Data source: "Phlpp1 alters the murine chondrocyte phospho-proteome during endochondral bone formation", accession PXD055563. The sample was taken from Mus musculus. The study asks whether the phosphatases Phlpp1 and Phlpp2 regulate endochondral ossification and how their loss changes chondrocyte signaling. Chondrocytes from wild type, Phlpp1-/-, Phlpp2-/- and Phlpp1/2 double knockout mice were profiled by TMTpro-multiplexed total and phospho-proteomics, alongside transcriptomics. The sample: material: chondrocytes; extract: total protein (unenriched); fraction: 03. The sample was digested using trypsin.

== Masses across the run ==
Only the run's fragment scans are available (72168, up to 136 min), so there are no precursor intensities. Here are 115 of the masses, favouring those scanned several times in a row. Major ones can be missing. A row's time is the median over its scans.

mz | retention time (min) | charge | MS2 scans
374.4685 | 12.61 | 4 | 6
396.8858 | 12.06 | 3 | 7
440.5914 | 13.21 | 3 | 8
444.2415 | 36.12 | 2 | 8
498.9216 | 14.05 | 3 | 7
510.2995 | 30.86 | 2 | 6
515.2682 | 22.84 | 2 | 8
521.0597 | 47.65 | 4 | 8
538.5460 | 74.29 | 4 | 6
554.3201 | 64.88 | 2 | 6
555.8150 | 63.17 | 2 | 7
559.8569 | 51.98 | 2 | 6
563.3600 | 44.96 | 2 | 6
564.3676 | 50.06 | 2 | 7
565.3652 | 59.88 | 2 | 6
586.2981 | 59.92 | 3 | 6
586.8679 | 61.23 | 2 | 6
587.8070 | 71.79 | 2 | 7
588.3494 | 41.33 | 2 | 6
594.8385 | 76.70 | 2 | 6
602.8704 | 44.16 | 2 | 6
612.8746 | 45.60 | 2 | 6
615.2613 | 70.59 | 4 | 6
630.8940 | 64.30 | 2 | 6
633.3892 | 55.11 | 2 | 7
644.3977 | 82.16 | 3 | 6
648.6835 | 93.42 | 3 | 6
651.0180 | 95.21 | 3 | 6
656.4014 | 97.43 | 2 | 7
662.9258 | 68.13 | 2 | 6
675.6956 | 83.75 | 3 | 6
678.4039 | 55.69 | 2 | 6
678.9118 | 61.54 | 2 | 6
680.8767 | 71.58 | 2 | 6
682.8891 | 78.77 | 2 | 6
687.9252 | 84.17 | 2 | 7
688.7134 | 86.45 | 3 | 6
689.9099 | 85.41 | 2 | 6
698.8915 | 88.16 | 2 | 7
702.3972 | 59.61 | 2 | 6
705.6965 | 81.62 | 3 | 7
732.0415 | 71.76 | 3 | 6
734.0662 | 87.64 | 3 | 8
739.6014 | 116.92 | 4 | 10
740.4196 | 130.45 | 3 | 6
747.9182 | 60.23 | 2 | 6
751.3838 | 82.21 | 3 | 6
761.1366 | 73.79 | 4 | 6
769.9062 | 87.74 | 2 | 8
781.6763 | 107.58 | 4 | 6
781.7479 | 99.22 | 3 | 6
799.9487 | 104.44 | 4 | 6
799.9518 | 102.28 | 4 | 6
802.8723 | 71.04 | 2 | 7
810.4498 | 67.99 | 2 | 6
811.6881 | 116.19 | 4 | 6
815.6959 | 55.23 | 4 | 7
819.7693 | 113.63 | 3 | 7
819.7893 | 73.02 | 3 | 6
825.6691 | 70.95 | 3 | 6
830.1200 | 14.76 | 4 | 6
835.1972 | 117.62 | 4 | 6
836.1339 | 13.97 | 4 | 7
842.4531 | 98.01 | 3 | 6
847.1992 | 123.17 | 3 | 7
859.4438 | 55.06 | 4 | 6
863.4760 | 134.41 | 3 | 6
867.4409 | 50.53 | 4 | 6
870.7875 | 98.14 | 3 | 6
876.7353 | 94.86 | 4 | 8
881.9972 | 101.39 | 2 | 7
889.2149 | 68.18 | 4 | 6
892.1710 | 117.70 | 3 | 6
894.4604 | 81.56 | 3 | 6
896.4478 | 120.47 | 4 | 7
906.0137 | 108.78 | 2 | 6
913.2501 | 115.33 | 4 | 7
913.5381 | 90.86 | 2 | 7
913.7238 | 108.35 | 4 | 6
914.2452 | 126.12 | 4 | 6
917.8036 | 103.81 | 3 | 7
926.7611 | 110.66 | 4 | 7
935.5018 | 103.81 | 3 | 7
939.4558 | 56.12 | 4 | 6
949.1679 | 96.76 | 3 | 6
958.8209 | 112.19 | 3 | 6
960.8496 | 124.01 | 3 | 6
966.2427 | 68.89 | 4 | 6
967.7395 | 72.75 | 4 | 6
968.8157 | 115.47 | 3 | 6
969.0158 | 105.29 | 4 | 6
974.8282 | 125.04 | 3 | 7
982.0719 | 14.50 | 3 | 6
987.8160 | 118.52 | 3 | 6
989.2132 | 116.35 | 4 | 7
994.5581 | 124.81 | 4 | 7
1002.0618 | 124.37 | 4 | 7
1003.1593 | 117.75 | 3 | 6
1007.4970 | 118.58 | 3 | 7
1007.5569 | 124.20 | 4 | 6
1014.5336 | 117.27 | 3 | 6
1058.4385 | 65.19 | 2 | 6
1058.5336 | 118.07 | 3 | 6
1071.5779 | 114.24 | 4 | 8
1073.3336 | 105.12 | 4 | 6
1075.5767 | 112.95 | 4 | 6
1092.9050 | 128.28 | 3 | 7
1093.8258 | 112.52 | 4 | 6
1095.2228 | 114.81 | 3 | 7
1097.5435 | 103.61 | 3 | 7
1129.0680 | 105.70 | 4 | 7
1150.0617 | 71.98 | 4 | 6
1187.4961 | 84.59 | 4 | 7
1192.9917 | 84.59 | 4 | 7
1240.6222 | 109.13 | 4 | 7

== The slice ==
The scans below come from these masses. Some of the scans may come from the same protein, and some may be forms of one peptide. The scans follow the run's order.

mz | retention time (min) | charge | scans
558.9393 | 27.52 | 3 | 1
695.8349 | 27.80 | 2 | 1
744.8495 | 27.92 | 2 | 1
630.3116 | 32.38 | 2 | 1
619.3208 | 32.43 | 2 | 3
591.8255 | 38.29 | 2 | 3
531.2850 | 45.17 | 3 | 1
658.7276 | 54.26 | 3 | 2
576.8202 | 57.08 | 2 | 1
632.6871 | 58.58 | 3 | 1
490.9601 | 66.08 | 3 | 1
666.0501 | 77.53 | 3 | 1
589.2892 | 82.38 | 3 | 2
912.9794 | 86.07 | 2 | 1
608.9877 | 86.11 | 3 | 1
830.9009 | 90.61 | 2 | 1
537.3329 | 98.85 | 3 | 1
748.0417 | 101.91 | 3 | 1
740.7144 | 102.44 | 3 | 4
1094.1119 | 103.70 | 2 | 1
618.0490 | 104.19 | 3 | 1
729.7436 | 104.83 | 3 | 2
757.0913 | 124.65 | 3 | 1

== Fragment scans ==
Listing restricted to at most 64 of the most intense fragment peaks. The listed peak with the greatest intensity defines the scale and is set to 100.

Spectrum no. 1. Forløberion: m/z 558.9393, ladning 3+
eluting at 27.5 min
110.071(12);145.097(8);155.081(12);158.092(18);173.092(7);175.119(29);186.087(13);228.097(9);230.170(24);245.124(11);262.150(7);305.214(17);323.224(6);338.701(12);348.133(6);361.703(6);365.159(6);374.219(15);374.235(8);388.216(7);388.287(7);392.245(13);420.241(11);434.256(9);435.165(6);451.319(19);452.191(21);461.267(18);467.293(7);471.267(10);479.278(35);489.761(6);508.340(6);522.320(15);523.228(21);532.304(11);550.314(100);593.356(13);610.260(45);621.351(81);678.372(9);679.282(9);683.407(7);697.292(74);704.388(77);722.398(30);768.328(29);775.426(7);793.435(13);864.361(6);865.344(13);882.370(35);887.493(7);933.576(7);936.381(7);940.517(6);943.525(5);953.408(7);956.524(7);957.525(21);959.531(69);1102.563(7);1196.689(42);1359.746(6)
Identified fragments:
mz,ion
175.119,y1+ +R
262.150,y2+ +S
365.159,y3+ +C
452.191,y4+ +S
523.228,y5+ +A
610.260,y6+ +S
697.292,y7+ +S
768.328,y8+ +A
882.370,y9+ +N
953.408,y10+ +A
392.245,b1+ +[TMTpro]-S
479.278,b2+ +S
550.314,b3+ +A
621.351,b4+ +A
722.398,b5+ +T
793.435,b6+ +A
158.092,y1-NH3+
245.124,y2-NH3+
348.133,y3-NH3+
435.165,y4-NH3+
679.282,y7-H2O+
864.361,y9-H2O+
865.344,y9-NH3+
936.381,y10-NH3+
461.267,b2-H2O+
532.304,b3-H2O+
704.388,b5-H2O+
775.426,b6-H2O+
522.320,a3+
593.356,a4+
145.097,int AT-CO
155.081,int AT-H2O
173.092,int AT
186.087,int AN
305.214,intact tag
Hits: {"[TMTpro]-SSAATANASSASCSR": "99%"}

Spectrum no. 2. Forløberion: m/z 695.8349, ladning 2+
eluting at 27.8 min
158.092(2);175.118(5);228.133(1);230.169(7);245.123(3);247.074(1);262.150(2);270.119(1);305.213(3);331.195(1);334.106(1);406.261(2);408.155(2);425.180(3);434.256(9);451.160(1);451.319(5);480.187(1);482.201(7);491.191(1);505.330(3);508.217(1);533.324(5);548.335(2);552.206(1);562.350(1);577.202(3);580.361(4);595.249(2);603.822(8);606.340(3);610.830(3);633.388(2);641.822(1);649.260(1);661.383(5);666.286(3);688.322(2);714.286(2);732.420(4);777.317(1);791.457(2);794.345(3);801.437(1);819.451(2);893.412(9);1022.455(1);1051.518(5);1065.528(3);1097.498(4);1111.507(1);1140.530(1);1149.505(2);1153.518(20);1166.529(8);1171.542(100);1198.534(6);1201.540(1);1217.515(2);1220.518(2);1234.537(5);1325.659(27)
Identified fragments:
mz,ion
175.118,y1+ +R
262.150,y2+ +S
425.180,y3+ +M[Dioxidation]
434.256,b1+ +[TMTpro]-E
533.324,b2+ +V
661.383,b3+ +Q
732.420,b4+ +A
819.451,b5+ +S
158.092,y1-NH3+
245.123,y2-NH3+
408.155,y3-NH3+
508.217,y4-CH4SO+
595.249,y5-CH4SO+
666.286,y6-CH4SO+
794.345,y7-CH4SO+
893.412,y8-CH4SO+
801.437,b5-H2O+
1111.507,b7-H2O+
1198.534,b8-H2O+
406.261,a1+
505.330,a2+
633.388,a3+
791.457,a5+
305.213,intact tag
Hits: {"[TMTpro]-EVQASM[Oxidation]M[Dioxidation]SR": "90%"}

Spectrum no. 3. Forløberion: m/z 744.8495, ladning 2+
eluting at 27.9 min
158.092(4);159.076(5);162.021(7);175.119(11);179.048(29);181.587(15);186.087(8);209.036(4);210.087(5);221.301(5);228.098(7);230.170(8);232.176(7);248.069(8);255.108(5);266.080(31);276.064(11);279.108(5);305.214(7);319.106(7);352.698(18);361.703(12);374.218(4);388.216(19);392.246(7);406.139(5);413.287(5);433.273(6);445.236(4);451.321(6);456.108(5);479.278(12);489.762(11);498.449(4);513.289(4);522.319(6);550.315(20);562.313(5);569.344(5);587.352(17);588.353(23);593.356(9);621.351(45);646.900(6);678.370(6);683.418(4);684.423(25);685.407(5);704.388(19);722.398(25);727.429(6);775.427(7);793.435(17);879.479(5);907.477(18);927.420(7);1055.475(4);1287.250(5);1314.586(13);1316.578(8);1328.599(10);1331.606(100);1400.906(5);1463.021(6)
Relative to scan 1, this peptide measures about 186.11 Da lighter. Shared peaks include that scan's b1+, b2+, b3+, b4+, b5+ and b6+. Shifted by that mass: that scan's y3+ to 179.048 (y1+ here), y4+ to 266.080 (y2+ here).
Identified fragments:
mz,ion
179.048,y1+ +C[Carbamidomethyl]
266.080,y2+ +S
392.246,b1+ +[TMTpro]-S
479.278,b2+ +S
550.315,b3+ +A
621.351,b4+ +A
722.398,b5+ +T
793.435,b6+ +A
907.477,b7+ +N
248.069,y2-H2O+
319.106,y3-H2O+
406.139,y4-H2O+
704.388,b5-H2O+
775.427,b6-H2O+
522.319,a3+
593.356,a4+
879.479,a7+
305.214,intact tag
Hits: {"[TMTpro]-SSAATANASSASC[Carbamidomethyl]": "99%"}

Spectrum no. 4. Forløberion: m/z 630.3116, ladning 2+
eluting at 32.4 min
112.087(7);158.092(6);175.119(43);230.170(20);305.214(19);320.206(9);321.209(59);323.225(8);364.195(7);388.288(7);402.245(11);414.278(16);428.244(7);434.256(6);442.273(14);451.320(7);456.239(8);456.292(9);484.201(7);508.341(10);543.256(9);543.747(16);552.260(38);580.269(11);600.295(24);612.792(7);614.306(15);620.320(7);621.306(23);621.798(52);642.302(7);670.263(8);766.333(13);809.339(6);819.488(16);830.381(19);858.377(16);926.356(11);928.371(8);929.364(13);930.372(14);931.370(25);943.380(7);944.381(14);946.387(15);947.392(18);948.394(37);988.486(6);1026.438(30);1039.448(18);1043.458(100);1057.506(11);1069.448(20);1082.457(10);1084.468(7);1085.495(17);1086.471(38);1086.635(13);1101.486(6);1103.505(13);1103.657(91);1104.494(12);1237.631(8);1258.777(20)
Identified fragments:
mz,ion
175.119,y1+ +R
402.245,y3+ +LN
456.239,b1+ +[TMTpro]-E[Cation:Na]
642.302,b3+ +GE
858.377,b5+ +SE
1085.495,b7+ +LN
158.092,y1-NH3+
428.244,a1+
614.306,a3+
830.381,a5+
1057.506,a7+
621.306,prec-H2O++
621.798,prec-NH3++
112.087,R-NH3 immonium
305.214,intact tag
Hits: {"[TMTpro]-EGESELNR, carrying a sodium ion in place of a proton (+21.982 Da) at an undetermined site": "30%"}

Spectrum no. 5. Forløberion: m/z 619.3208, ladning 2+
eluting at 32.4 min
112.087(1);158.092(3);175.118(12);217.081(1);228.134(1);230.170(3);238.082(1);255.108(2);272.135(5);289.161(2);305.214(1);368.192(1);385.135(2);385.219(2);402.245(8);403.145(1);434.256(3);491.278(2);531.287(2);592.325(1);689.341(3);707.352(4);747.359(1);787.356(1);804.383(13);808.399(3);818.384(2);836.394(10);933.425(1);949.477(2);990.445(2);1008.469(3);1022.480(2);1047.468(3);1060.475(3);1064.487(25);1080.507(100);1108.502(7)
Identified fragments:
mz,ion
175.118,y1+ +R
289.161,y2+ +N
402.245,y3+ +L
531.287,y4+ +E
747.359,y6+ +ES
804.383,y7+ +G
434.256,b1+ +[TMTpro]-E
491.278,b2+ +G
707.352,b4+ +ES
836.394,b5+ +E
949.477,b6+ +L
158.092,y1-NH3+
272.135,y2-NH3+
385.219,y3-NH3+
787.356,y7-NH3+
689.341,b4-H2O+
818.384,b5-H2O+
592.325,a3+
808.399,a5+
403.145,int GESE
112.087,R-NH3 immonium
305.214,intact tag
Hits: {"[TMTpro]-EGESELNR": "99%"}

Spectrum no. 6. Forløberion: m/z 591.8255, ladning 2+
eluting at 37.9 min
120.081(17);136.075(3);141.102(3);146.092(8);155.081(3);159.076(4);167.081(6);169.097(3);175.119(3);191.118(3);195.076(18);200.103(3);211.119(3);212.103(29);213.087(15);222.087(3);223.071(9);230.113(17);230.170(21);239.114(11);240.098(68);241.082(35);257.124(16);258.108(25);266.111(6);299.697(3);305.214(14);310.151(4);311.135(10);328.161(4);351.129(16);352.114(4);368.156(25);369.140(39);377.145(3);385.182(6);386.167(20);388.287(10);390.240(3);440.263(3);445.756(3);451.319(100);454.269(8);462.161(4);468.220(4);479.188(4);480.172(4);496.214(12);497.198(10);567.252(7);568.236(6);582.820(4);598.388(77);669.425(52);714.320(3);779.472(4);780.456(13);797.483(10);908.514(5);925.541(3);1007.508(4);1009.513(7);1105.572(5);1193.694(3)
Identified fragments:
mz,ion
451.319,y1+ +K[TMTpro]
598.388,y2+ +F
669.425,y3+ +A
797.483,y4+ +Q
925.541,y5+ +Q
258.108,b2+ +QE
386.167,b3+ +Q
779.472,y4-H2O+
780.456,y4-NH3+
908.514,y5-NH3+
240.098,b2-H2O+
241.082,b2-NH3+
368.156,b3-H2O+
369.140,b3-NH3+
496.214,b4-H2O+
497.198,b4-NH3+
567.252,b5-H2O+
568.236,b5-NH3+
714.320,b6-H2O+
230.113,a2+
582.820,prec-H2O++
200.103,int QA
257.124,int QQ
328.161,int QQA
120.081,F immonium
305.214,intact tag
Hits: {"QEQQAFK[TMTpro]": "99%"}

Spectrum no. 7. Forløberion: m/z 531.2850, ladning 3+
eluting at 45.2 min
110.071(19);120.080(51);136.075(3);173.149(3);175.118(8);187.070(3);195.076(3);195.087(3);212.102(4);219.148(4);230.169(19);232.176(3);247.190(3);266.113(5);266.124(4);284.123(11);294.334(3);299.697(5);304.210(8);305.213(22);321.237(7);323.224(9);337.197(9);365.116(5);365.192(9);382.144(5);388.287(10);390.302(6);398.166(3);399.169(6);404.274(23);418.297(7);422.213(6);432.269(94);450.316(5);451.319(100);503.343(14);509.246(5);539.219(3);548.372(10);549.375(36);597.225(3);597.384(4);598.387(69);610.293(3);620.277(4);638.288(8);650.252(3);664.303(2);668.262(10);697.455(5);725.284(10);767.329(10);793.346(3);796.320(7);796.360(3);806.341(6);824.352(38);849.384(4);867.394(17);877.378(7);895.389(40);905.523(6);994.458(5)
Identified fragments:
mz,ion
451.319,y1+ +K[TMTpro]
598.387,y2+ +F
299.697,y2++
697.455,y3+ +V
365.192,b4+
422.213,b5+ +G
509.246,b6+ +S
638.288,b7+ +E
767.329,b8+ +E
824.352,b9+ +G
895.389,b10+ +A
994.458,b11+ +V
620.277,b7-H2O+
806.341,b9-H2O+
877.378,b10-H2O+
337.197,a4+
610.293,a7+
796.360,a9+
867.394,a10+
187.070,int EG
195.087,int HG
266.124,int GAH
110.071,H immonium
120.080,F immonium
305.213,intact tag
Hits: {"VGAHGSEEGAVFK[TMTpro]": "99%"}

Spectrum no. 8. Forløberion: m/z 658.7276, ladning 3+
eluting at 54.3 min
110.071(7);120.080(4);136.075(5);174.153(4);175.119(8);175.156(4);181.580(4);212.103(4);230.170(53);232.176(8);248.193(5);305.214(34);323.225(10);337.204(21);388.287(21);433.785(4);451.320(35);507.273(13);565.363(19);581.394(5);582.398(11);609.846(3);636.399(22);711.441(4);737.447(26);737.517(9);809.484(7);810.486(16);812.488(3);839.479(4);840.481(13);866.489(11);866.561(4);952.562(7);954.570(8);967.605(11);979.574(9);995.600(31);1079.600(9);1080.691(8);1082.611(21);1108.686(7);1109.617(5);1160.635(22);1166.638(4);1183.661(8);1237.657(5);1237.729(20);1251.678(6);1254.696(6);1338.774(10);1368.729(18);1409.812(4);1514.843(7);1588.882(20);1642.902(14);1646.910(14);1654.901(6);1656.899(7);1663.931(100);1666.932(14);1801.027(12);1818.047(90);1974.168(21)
Identified fragments:
mz,ion
451.320,y1+ +K[TMTpro]
565.363,y2+ +N
636.399,y3+ +A
737.447,y4+ +T
866.489,y5+ +E
979.574,y6+ +L
1237.657,y8+ +EE
737.517,b1+ +[TMTpro]-K[TMTpro]
866.561,b2+ +E
433.785,b2++
995.600,b3+ +E
1108.686,b4+ +L
1237.729,b5+ +E
1338.774,b6+ +T
1409.812,b7+ +A
967.605,a3+
1080.691,a4+
1974.168,prec+
305.214,intact tag
Hits: {"[TMTpro]-K[TMTpro]EELETANK[TMTpro]": "99%"}

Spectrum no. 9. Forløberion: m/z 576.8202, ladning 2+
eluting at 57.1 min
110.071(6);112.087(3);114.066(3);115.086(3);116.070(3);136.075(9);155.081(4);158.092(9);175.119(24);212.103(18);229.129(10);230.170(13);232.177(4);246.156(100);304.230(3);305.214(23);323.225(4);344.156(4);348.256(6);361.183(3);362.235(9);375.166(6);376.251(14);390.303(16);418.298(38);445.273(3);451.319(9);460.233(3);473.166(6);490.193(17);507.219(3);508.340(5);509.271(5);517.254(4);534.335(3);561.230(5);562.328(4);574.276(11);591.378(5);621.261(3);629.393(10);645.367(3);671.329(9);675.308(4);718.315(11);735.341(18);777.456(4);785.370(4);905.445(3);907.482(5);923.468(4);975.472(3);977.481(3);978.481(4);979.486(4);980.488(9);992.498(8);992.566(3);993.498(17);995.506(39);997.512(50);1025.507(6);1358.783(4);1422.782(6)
Identified fragments:
mz,ion
175.119,y1+ +R
246.156,y2+ +A
361.183,y3+ +D
735.341,y6+ +PNY
418.298,b1+ +[TMTpro]-L
629.393,b3+ +PN
907.482,b5+ +YD
158.092,y1-NH3+
229.129,y2-NH3+
344.156,y3-NH3+
507.219,y4-NH3+
621.261,y5-NH3+
718.315,y6-NH3+
390.303,a1+
212.103,int PN
375.166,int PNY
490.193,int PNYD
561.230,int PNYDA
112.087,R-NH3 immonium
136.075,Y immonium
305.214,intact tag
Hits: {"[TMTpro]-LPNYDAR": "98%"}

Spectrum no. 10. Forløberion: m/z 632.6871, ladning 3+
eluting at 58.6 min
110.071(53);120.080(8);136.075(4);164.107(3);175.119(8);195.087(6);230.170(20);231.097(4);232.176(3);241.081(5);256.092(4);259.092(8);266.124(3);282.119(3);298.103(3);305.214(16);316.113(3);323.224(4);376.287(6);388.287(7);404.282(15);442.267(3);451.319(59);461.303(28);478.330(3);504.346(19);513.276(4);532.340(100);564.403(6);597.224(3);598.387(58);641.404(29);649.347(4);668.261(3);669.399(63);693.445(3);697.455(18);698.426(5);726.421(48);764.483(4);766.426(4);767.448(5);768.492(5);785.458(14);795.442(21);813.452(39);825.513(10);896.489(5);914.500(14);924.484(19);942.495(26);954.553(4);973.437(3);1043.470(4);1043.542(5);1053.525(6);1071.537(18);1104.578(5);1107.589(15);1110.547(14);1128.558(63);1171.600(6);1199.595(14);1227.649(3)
Against scan 7, the neutral mass is about 304.21 Da heavier. Shared peaks include scan 7's y1+, y2+ and y3+. Moved by the same mass: that scan's b4+ to 669.399, b5+ to 726.421, b6+ to 813.452, b7+ to 942.495, b8+ to 1071.537.
Identified fragments:
mz,ion
451.319,y1+ +K[TMTpro]
598.387,y2+ +F
697.455,y3+ +V
768.492,y4+ +A
825.513,y5+ +G
954.553,y6+ +E
1227.649,y9+ +GSE
404.282,b1+ +[TMTpro]-V
461.303,b2+ +G
532.340,b3+ +A
669.399,b4+ +H
726.421,b5+ +G
813.452,b6+ +S
942.495,b7+ +E
1071.537,b8+ +E
1128.558,b9+ +G
1199.595,b10+ +A
795.442,b6-H2O+
924.484,b7-H2O+
1053.525,b8-H2O+
1110.547,b9-H2O+
376.287,a1+
504.346,a3+
641.404,a4+
698.426,a5+
785.458,a6+
914.500,a7+
1043.542,a8+
1171.600,a10+
195.087,int HG
231.097,int EE-CO
241.081,int EE-H2O
259.092,int EE
266.124,int GAH
282.119,int HGS
298.103,int EEG-H2O
316.113,int EEG
110.071,H immonium
120.080,F immonium
305.214,intact tag
Hits: {"[TMTpro]-VGAHGSEEGAVFK[TMTpro]": "99%"}

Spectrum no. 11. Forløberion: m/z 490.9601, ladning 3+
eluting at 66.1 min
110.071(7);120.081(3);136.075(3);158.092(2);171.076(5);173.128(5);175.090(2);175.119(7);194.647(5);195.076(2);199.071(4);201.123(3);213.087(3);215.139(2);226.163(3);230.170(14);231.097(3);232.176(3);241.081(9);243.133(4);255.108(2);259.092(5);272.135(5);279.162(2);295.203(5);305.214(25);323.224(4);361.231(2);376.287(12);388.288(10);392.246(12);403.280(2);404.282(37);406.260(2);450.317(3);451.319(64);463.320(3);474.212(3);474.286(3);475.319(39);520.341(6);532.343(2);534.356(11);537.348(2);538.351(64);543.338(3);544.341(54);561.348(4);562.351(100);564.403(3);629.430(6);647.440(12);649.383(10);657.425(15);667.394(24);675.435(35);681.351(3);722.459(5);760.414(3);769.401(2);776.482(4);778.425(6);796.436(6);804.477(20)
Identified fragments:
mz,ion
451.319,y1+ +K[TMTpro]
226.163,y1++
538.351,y2+ +S
667.394,y3+ +E
796.436,y4+ +E
404.282,b1+ +[TMTpro]-V
475.319,b2+ +A
562.351,b3+ +S
675.435,b4+ +L
804.477,b5+ +E
520.341,y2-H2O+
649.383,y3-H2O+
778.425,y4-H2O+
544.341,b3-H2O+
657.425,b4-H2O+
376.287,a1+
534.356,a3+
647.440,a4+
776.482,a5+
173.128,int SL-CO
201.123,int SL
215.139,int LE-CO
231.097,int EE-CO
241.081,int EE-H2O
243.133,int LE
259.092,int EE
305.214,intact tag
Hits: {"[TMTpro]-VASLEESK[TMTpro]": "99%"}

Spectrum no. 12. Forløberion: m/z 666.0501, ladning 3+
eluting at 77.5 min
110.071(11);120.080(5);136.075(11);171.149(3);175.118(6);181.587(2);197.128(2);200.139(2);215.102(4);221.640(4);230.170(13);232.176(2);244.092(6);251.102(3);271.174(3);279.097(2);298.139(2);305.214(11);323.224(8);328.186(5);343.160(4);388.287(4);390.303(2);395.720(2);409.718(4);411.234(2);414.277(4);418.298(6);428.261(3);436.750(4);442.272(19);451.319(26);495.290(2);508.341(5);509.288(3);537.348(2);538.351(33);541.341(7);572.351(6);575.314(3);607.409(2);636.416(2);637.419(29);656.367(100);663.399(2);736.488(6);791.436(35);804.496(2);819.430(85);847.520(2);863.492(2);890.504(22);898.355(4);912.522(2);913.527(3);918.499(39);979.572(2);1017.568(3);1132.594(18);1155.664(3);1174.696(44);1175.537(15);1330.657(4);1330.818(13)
Identified fragments:
mz,ion
451.319,y1+ +K[TMTpro]
538.351,y2+ +S
637.419,y3+ +V
736.488,y4+ +V
979.572,y6+ +DQ
442.272,b1+ +[TMTpro]-H
221.640,b1++
541.341,b2+ +V
271.174,b2++
656.367,b3+ +D
819.430,b4+ +Y
918.499,b5+ +V
1017.568,b6+ +V
509.288,b6++
1132.594,b7+ +D
847.520,y5-NH3+
414.277,a1+
791.436,a4+
890.504,a5+
215.102,int VD
244.092,int DQ
251.102,int DY-CO
279.097,int DY
343.160,int VDQ
110.071,H immonium
136.075,Y immonium
305.214,intact tag
Hits: {"[TMTpro]-HVDYVVDQVVSK[TMTpro]": "99%"}

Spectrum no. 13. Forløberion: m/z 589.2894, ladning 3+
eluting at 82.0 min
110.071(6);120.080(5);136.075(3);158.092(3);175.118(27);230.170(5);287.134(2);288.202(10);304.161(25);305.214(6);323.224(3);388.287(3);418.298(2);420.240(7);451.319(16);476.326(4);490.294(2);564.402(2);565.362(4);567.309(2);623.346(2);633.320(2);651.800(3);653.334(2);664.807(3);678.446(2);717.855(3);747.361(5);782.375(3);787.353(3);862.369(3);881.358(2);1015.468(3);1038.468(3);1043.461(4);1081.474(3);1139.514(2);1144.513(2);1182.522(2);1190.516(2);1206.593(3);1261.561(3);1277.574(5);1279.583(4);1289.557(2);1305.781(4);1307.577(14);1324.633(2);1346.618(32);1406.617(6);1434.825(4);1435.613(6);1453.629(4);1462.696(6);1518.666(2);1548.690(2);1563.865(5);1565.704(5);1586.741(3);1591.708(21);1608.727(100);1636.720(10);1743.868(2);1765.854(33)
Identified fragments:
mz,ion
175.118,y1+ +R
304.161,y2+ +E
633.320,y5+ +TVE
747.361,y6+ +N
1346.618,y11+
420.240,b1+ +[TMTpro]-D
567.309,b2+ +F
1462.696,b10+
158.092,y1-NH3+
287.134,y2-NH3+
881.358,y7-NH3+
1081.474,y9-NH3+
1182.522,y10-NH3+
664.807,y11-H2O++
1765.854,prec+
120.080,F immonium
305.214,intact tag
Hits: {"[TMTpro]-DFTSLENTVEER plus a sodium ion in place of a proton (+21.982 Da), site not determined": "90%"}

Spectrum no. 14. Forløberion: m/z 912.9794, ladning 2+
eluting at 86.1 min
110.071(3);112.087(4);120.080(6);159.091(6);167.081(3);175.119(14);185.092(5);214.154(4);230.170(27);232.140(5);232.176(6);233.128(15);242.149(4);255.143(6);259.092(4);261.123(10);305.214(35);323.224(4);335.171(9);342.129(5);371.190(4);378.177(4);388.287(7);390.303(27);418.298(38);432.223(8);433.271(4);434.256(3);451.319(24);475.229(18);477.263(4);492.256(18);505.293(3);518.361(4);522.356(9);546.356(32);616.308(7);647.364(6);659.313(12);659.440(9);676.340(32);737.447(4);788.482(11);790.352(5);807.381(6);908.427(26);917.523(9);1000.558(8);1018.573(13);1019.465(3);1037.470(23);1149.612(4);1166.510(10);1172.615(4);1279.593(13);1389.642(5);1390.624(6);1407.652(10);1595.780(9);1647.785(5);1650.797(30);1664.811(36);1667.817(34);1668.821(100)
Identified fragments:
mz,ion
175.119,y1+ +R
232.140,y2+ +G
492.256,y4+ +PY
676.340,y6+ +PS
807.381,y7+ +M
908.427,y8+ +T
1037.470,y9+ +E
1166.510,y10+ +E
1279.593,y11+ +L
1407.652,y12+ +Q
418.298,b1+ +[TMTpro]-L
546.356,b2+ +Q
659.440,b3+ +L
788.482,b4+ +E
917.523,b5+ +E
1018.573,b6+ +T
1149.612,b7+ +M
378.177,y3-NH3+
475.229,y4-NH3+
659.313,y6-NH3+
790.352,y7-NH3+
1019.465,y9-H2O+
1389.642,y12-H2O+
1390.624,y12-NH3+
1000.558,b6-H2O+
390.303,a1+
518.361,a2+
167.081,int PS-H2O
185.092,int PS
214.154,int QL-CO
233.128,int PY-CO
242.149,int QL
259.092,int EE
261.123,int PY
371.190,int QLE
112.087,R-NH3 immonium
305.214,intact tag
Hits: {"[TMTpro]-LQLEETMPSPYGR": "99%"}

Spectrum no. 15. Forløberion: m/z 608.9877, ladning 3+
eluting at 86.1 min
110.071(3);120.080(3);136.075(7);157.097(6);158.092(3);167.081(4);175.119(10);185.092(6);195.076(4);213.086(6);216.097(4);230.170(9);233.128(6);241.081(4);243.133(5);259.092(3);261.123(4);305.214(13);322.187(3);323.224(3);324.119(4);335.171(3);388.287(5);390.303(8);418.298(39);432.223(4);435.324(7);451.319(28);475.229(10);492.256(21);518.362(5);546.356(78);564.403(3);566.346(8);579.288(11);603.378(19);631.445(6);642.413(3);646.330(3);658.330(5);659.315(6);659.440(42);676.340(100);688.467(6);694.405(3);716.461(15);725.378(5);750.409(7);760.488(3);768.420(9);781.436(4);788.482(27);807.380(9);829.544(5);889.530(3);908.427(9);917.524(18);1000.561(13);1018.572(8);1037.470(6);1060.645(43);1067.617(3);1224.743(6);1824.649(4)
The same neutral mass as scan 14, at another charge and at about the same time. Recurring here: scan 14's b5+, b6+, y1+, y4+, y6+, y7+, y8+ and y9+.
Identified fragments:
mz,ion
175.119,y1+ +R
492.256,y4+ +PYG
579.288,y5+ +S
676.340,y6+ +P
807.380,y7+ +M
908.427,y8+ +T
1037.470,y9+ +E
418.298,b1+ +[TMTpro]-L
546.356,b2+ +Q
659.440,b3+ +L
788.482,b4+ +E
917.524,b5+ +E
1018.572,b6+ +T
158.092,y1-NH3+
475.229,y4-NH3+
658.330,y6-H2O+
659.315,y6-NH3+
642.413,b3-NH3+
1000.561,b6-H2O+
390.303,a1+
518.362,a2+
631.445,a3+
760.488,a4+
889.530,a5+
157.097,int PS-CO
167.081,int PS-H2O
185.092,int PS
233.128,int PY-CO
241.081,int EE-H2O
243.133,int LE
259.092,int EE
261.123,int PY
136.075,Y immonium
305.214,intact tag
Hits: {"[TMTpro]-LQLEETMPSPYGR": "99%"}

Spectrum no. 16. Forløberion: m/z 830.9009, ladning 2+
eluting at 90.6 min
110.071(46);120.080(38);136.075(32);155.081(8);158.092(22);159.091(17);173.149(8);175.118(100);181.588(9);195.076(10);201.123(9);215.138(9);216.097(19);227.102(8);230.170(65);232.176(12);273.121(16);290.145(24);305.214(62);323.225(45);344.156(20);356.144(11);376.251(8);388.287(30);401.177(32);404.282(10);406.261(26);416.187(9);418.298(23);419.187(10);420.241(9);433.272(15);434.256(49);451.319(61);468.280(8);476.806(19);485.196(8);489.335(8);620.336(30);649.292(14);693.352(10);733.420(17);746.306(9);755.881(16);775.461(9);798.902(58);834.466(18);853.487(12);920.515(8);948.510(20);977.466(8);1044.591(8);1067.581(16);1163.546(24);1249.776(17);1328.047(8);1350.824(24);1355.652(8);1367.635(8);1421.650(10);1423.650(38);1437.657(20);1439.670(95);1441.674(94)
Identified fragments:
mz,ion
175.118,y1+ +R
290.145,y2+ +D
419.187,y3+ +E
434.256,b1+ +[TMTpro]-E
620.336,b2+ +W
733.420,b3+ +L
834.466,b4+ +T
948.510,b5+ +N
158.092,y1-NH3+
273.121,y2-NH3+
401.177,y3-H2O+
649.292,y5-CH4SO+
977.466,y8-CH4SO+
1163.546,y9-CH4SO+
406.261,a1+
920.515,a5+
798.902,prec-CH4SO++
120.080,F immonium
159.091,W immonium
305.214,intact tag
Hits: {"[TMTpro]-EWLTNFM[Oxidation]EDR": "99%"}

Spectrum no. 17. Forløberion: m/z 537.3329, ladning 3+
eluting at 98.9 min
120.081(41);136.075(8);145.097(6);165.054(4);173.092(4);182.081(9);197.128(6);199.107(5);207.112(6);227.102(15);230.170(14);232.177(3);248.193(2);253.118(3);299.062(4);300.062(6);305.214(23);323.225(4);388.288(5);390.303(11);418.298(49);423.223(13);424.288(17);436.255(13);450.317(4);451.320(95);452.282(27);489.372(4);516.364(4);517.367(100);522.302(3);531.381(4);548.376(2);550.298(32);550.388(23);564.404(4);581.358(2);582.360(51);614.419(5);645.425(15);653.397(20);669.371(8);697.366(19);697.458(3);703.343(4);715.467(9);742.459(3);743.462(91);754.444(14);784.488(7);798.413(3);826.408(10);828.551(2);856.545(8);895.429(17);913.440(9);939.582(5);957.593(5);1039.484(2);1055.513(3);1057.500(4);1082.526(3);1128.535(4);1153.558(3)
Identified fragments:
mz,ion
451.320,y1+ +K[TMTpro]
582.360,y2+ +M
653.397,y3+ +A
754.444,y4+ +T
418.298,b1+ +[TMTpro]-I
517.367,b2+ +V
614.419,b3+ +P
743.462,b4+ +E
856.545,b5+ +I
957.593,b6+ +T
939.582,b6-H2O+
390.303,a1+
489.372,a2+
715.467,a4+
828.551,a5+
145.097,int TA-CO
173.092,int TA
197.128,int VP
199.107,int PE-CO
227.102,int PE
305.214,intact tag
Hits: {"[TMTpro]-IVPEITAMK[TMTpro]": "99%"}

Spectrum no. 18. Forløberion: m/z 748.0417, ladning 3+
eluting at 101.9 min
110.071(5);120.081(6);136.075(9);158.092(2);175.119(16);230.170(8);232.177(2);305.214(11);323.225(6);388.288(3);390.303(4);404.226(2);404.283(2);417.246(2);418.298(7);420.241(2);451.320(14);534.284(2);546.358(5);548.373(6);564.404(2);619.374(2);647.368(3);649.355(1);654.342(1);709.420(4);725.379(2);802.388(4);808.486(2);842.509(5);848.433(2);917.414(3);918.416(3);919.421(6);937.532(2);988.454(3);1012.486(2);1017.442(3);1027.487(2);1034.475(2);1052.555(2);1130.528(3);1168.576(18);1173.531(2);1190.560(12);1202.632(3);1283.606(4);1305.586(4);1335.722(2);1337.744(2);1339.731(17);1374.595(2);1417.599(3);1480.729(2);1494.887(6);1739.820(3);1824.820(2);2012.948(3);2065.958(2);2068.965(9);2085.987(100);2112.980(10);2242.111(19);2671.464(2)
Identified fragments:
mz,ion
175.119,y1+ +R
404.226,y4+ +ASA
1012.486,y9+
1168.576,y11+ +GV
1305.586,y12+ +D[Cation:Na]
1824.820,y16+
418.298,b1+ +[TMTpro]-L
546.358,b2+ +Q
709.420,b3+ +Y
808.486,b4+ +V
937.532,b5+ +E
1480.729,b10+
1739.820,b12+ +MQ
158.092,y1-NH3+
1417.599,y13-NH3+
390.303,a1+
2242.111,prec+
136.075,Y immonium
305.214,intact tag
Hits: {"[TMTpro]-LQYVEDGVYSMQVASAR and a sodium ion in place of a proton (+21.982 Da), position not fixed by the fragments": "90%"}

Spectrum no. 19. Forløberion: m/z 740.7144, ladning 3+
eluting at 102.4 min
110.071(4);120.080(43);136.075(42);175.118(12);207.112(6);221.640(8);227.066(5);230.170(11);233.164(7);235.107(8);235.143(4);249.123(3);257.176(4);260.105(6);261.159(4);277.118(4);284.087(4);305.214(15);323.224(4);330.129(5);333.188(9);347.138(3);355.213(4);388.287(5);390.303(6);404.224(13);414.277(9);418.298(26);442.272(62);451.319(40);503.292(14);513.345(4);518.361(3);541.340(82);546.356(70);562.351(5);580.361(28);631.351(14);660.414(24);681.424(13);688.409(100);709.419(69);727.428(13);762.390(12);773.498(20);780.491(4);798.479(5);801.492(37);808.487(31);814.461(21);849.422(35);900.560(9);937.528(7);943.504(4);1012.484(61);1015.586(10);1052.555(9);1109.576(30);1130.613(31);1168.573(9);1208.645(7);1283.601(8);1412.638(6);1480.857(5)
Relative to scan 18, this peptide measures about 21.98 Da lighter. Recurring here: that scan's b2+, b3+, b4+, b5+, y1+, y4+, y9+ and y11+. Moved by the same mass: scan 18's y12+ to 1283.601.
Identified fragments:
mz,ion
175.118,y1+ +R
333.188,y3+ +SA
404.224,y4+ +A
503.292,y5+ +V
631.351,y6+ +Q
762.390,y7+ +M
849.422,y8+ +S
1012.484,y9+ +Y
1168.573,y11+ +GV
1283.601,y12+ +D
1412.638,y13+ +E
418.298,b1+ +[TMTpro]-L
546.356,b2+ +Q
709.419,b3+ +Y
808.487,b4+ +V
937.528,b5+ +E
1052.555,b6+ +D
1109.576,b7+ +G
1208.645,b8+ +V
390.303,a1+
518.361,a2+
681.424,a3+
780.491,a4+
260.105,int MQ
347.138,int SMQ
136.075,Y immonium
305.214,intact tag
Hits: {"[TMTpro]-LQYVEDGVYSMQVASAR": "99%"}

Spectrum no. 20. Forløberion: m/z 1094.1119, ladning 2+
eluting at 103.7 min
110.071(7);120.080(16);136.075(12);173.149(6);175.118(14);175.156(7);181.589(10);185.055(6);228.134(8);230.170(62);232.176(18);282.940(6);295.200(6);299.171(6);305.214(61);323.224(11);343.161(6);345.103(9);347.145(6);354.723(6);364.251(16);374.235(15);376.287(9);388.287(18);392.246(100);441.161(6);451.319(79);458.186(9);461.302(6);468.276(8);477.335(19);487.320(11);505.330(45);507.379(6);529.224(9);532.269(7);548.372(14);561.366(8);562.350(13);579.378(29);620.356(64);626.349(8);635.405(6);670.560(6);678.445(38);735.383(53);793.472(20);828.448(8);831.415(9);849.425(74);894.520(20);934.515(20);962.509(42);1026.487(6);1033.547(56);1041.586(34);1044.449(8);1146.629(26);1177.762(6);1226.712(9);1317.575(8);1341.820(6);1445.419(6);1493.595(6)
Identified fragments:
mz,ion
451.319,y1+ +K[TMTpro]
579.378,y2+ +Q
678.445,y3+ +V
793.472,y4+ +D
894.520,y5+ +T
1041.586,y6+ +F
392.246,b1+ +[TMTpro]-S
505.330,b2+ +I
620.356,b3+ +N[Deamidated]
735.383,b4+ +D
849.425,b5+ +N
962.509,b6+ +I
1033.547,b7+ +A
1146.629,b8+ +I
561.366,y2-H2O+
562.350,y2-NH3+
487.320,b2-H2O+
831.415,b5-H2O+
364.251,a1+
477.335,a2+
934.515,a6+
228.134,int NI
299.171,int NIA
343.161,int DNI
345.103,int N[Deamidated]DN
458.186,int IN[Deamidated]DN
120.080,F immonium
305.214,intact tag
Hits: {"[TMTpro]-SIN[Deamidated]DNIAIFTDVQK[TMTpro]": "99%"}

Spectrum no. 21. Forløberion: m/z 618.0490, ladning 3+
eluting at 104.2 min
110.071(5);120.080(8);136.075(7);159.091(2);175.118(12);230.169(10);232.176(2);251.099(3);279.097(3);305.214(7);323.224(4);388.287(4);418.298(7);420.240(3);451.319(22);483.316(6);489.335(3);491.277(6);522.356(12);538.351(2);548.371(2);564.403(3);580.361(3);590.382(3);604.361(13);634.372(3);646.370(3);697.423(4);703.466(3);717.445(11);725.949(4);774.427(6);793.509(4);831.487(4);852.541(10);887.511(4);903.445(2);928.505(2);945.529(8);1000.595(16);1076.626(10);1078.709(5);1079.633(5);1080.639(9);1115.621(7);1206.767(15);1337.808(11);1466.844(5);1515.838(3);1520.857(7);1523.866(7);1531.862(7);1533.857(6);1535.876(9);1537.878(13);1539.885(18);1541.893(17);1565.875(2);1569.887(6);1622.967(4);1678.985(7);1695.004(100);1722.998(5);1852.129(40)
Identified fragments:
mz,ion
175.118,y1+ +R
646.370,y5+
774.427,y6+ +Q
887.511,y7+ +I
1000.595,y8+ +L
1115.621,y9+ +D
852.541,b2+ +[TMTpro]-K[TMTpro]D
483.316,b3++ +L
1078.709,b4+ +I
1206.767,b5+ +Q
1337.808,b6+ +M
725.949,b7++ +L
1852.129,prec+
305.214,intact tag
Hits: {"[TMTpro]-K[TMTpro]DLIQMLVQR": "99%"}

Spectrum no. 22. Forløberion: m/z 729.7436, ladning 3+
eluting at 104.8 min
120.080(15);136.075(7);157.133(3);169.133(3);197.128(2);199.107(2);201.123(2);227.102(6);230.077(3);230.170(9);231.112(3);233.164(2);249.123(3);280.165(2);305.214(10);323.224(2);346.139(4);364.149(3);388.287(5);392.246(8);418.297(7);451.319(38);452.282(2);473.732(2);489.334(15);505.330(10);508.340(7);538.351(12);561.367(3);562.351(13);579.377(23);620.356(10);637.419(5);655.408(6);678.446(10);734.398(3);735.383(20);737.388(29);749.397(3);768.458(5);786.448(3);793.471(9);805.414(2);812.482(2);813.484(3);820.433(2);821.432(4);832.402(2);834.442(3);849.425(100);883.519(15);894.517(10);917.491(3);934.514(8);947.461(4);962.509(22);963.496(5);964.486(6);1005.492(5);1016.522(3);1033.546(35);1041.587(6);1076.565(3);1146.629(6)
Same neutral mass as scan 20, in a different charge state. Shared peaks include that scan's b7+, b8+, y1+, y2+, y3+, y4+, y5+ and y6+.
Identified fragments:
mz,ion
451.319,y1+ +K[TMTpro]
579.377,y2+ +Q
678.446,y3+ +V
793.471,y4+ +D
894.517,y5+ +T
1041.587,y6+ +F
392.246,b1+ +[TMTpro]-S
505.330,b2+ +I
620.356,b3+ +N[Deamidated]
735.383,b4+ +D
849.425,b5+ +N
962.509,b6+ +I
1033.546,b7+ +A
1146.629,b8+ +I
561.367,y2-H2O+
562.351,y2-NH3+
832.402,b5-NH3+
1016.522,b7-NH3+
821.432,a5+
934.514,a6+
230.077,int DN
231.112,int FT-H2O
249.123,int FT
346.139,int FTD-H2O
364.149,int FTD
120.080,F immonium
305.214,intact tag
Hits: {"[TMTpro]-SIN[Deamidated]DNIAIFTDVQK[TMTpro]": "98%"}

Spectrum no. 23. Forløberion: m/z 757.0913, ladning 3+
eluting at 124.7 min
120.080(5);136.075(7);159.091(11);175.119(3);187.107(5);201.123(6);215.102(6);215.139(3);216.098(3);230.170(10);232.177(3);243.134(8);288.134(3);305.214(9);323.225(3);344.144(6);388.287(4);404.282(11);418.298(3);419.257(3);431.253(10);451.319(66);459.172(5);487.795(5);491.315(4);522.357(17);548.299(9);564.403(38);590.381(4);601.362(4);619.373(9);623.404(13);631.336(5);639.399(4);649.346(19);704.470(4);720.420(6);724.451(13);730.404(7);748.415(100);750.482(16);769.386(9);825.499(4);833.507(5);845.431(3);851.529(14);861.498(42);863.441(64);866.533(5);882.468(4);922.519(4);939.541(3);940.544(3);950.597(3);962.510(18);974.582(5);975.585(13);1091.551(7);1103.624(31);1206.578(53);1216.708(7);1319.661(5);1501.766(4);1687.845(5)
Identified fragments:
mz,ion
451.319,y1+ +K[TMTpro]
564.403,y2+ +L
750.482,y3+ +W
851.529,y4+ +T
950.597,y5+ +V
419.257,b1+ +[TMTpro]-N
548.299,b2+ +E
649.346,b3+ +T
748.415,b4+ +V
863.441,b5+ +D
962.510,b6+ +V
1091.551,b7+ +E
1206.578,b8+ +D
1319.661,b9+ +I
631.336,b3-H2O+
730.404,b4-H2O+
845.431,b5-H2O+
1501.766,b11-H2O+
1687.845,b12-H2O+
720.420,a4+
187.107,int VD-CO
201.123,int TV
215.102,int VD
288.134,int TW
344.144,int DVE
459.172,int DVED
159.091,W immonium
305.214,intact tag
Hits: {"[TMTpro]-NETVDVEDIVTWLK[TMTpro]": "99%"}
Another precursor seems to contribute: [TMTpro]-VSQEILELLNTTTAK[TMTpro] (3+), giving b2+ 491.315, y2+ 522.357, b3+ 619.373, y3+ 623.404, y4+ 724.451, y5+ 825.499, b5+ 861.498, y6+ 939.541, b6+ 974.582, b7+ 1103.624, b8+ 1216.708

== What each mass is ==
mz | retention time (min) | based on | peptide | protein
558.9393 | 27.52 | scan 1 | [TMTpro]-SSAATANASSASCSR | Ckap4
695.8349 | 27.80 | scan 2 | [TMTpro]-EVQASM[Oxidation]M[Dioxidation]SR | Ckap4
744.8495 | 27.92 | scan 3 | [TMTpro]-SSAATANASSASC[Carbamidomethyl] | Ckap4
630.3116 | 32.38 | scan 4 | [TMTpro]-EGESELNR + a sodium ion in place of a proton (+21.982 Da) (site open) (only a guess) | Ckap4, if the peptide is right
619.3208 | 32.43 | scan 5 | [TMTpro]-EGESELNR | Ckap4
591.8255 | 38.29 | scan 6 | QEQQAFK[TMTpro] | Ckap4
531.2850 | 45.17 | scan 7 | VGAHGSEEGAVFK[TMTpro] | Ckap4
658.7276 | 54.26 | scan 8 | [TMTpro]-K[TMTpro]EELETANK[TMTpro] | Top2b
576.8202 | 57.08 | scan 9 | [TMTpro]-LPNYDAR | Top2b
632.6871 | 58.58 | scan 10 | [TMTpro]-VGAHGSEEGAVFK[TMTpro] | Ckap4
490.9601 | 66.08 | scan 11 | [TMTpro]-VASLEESK[TMTpro] | Ckap4
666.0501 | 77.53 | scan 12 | [TMTpro]-HVDYVVDQVVSK[TMTpro] | Top2b
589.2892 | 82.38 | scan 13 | [TMTpro]-DFTSLENTVEER with a sodium ion in place of a proton (+21.982 Da) (unlocalised) | Ckap4
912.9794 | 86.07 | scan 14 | [TMTpro]-LQLEETMPSPYGR | Top2b
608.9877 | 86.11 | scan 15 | [TMTpro]-LQLEETMPSPYGR | Top2b
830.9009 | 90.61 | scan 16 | [TMTpro]-EWLTNFM[Oxidation]EDR | Top2b (or a close relative)
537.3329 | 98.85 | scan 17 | [TMTpro]-IVPEITAMK[TMTpro] | Top2b
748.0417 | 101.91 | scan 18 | [TMTpro]-LQYVEDGVYSMQVASAR with a sodium ion in place of a proton (+21.982 Da); the site is not settled | Ckap4
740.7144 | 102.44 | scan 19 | [TMTpro]-LQYVEDGVYSMQVASAR | Ckap4
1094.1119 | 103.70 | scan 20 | [TMTpro]-SIN[Deamidated]DNIAIFTDVQK[TMTpro] | Ckap4
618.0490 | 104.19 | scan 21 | [TMTpro]-K[TMTpro]DLIQMLVQR | Top2b
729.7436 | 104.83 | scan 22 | [TMTpro]-SIN[Deamidated]DNIAIFTDVQK[TMTpro] | Ckap4
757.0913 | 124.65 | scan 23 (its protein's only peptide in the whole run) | [TMTpro]-NETVDVEDIVTWLK[TMTpro] | Zcchc3 (rests on one peptide)

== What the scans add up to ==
- Scans 1, 2, 3, 5, 6, 7, 10, 11, 13, 18, 19, 20 and 22: 10 peptides of Cytoskeleton-associated protein 4 (Ckap4, Q8BMK4). These scans cover residues 67-81, 171-178, 208-219, 226-239, 252-259, 275-283, 313-319, 362-374 and 393-409 of its 575 residues. Scan 4 may belong here too.
- Scans 8, 9, 12, 14, 15, 16, 17 and 21: 7 peptides of DNA topoisomerase 2-beta (Top2b, Q64511). These scans cover residues 22-30, 334-345, 672-681, 873-879, 1080-1089, 1216-1228 and 1230-1238 of its 1612 residues. 1 of the peptides could also come from a close relative.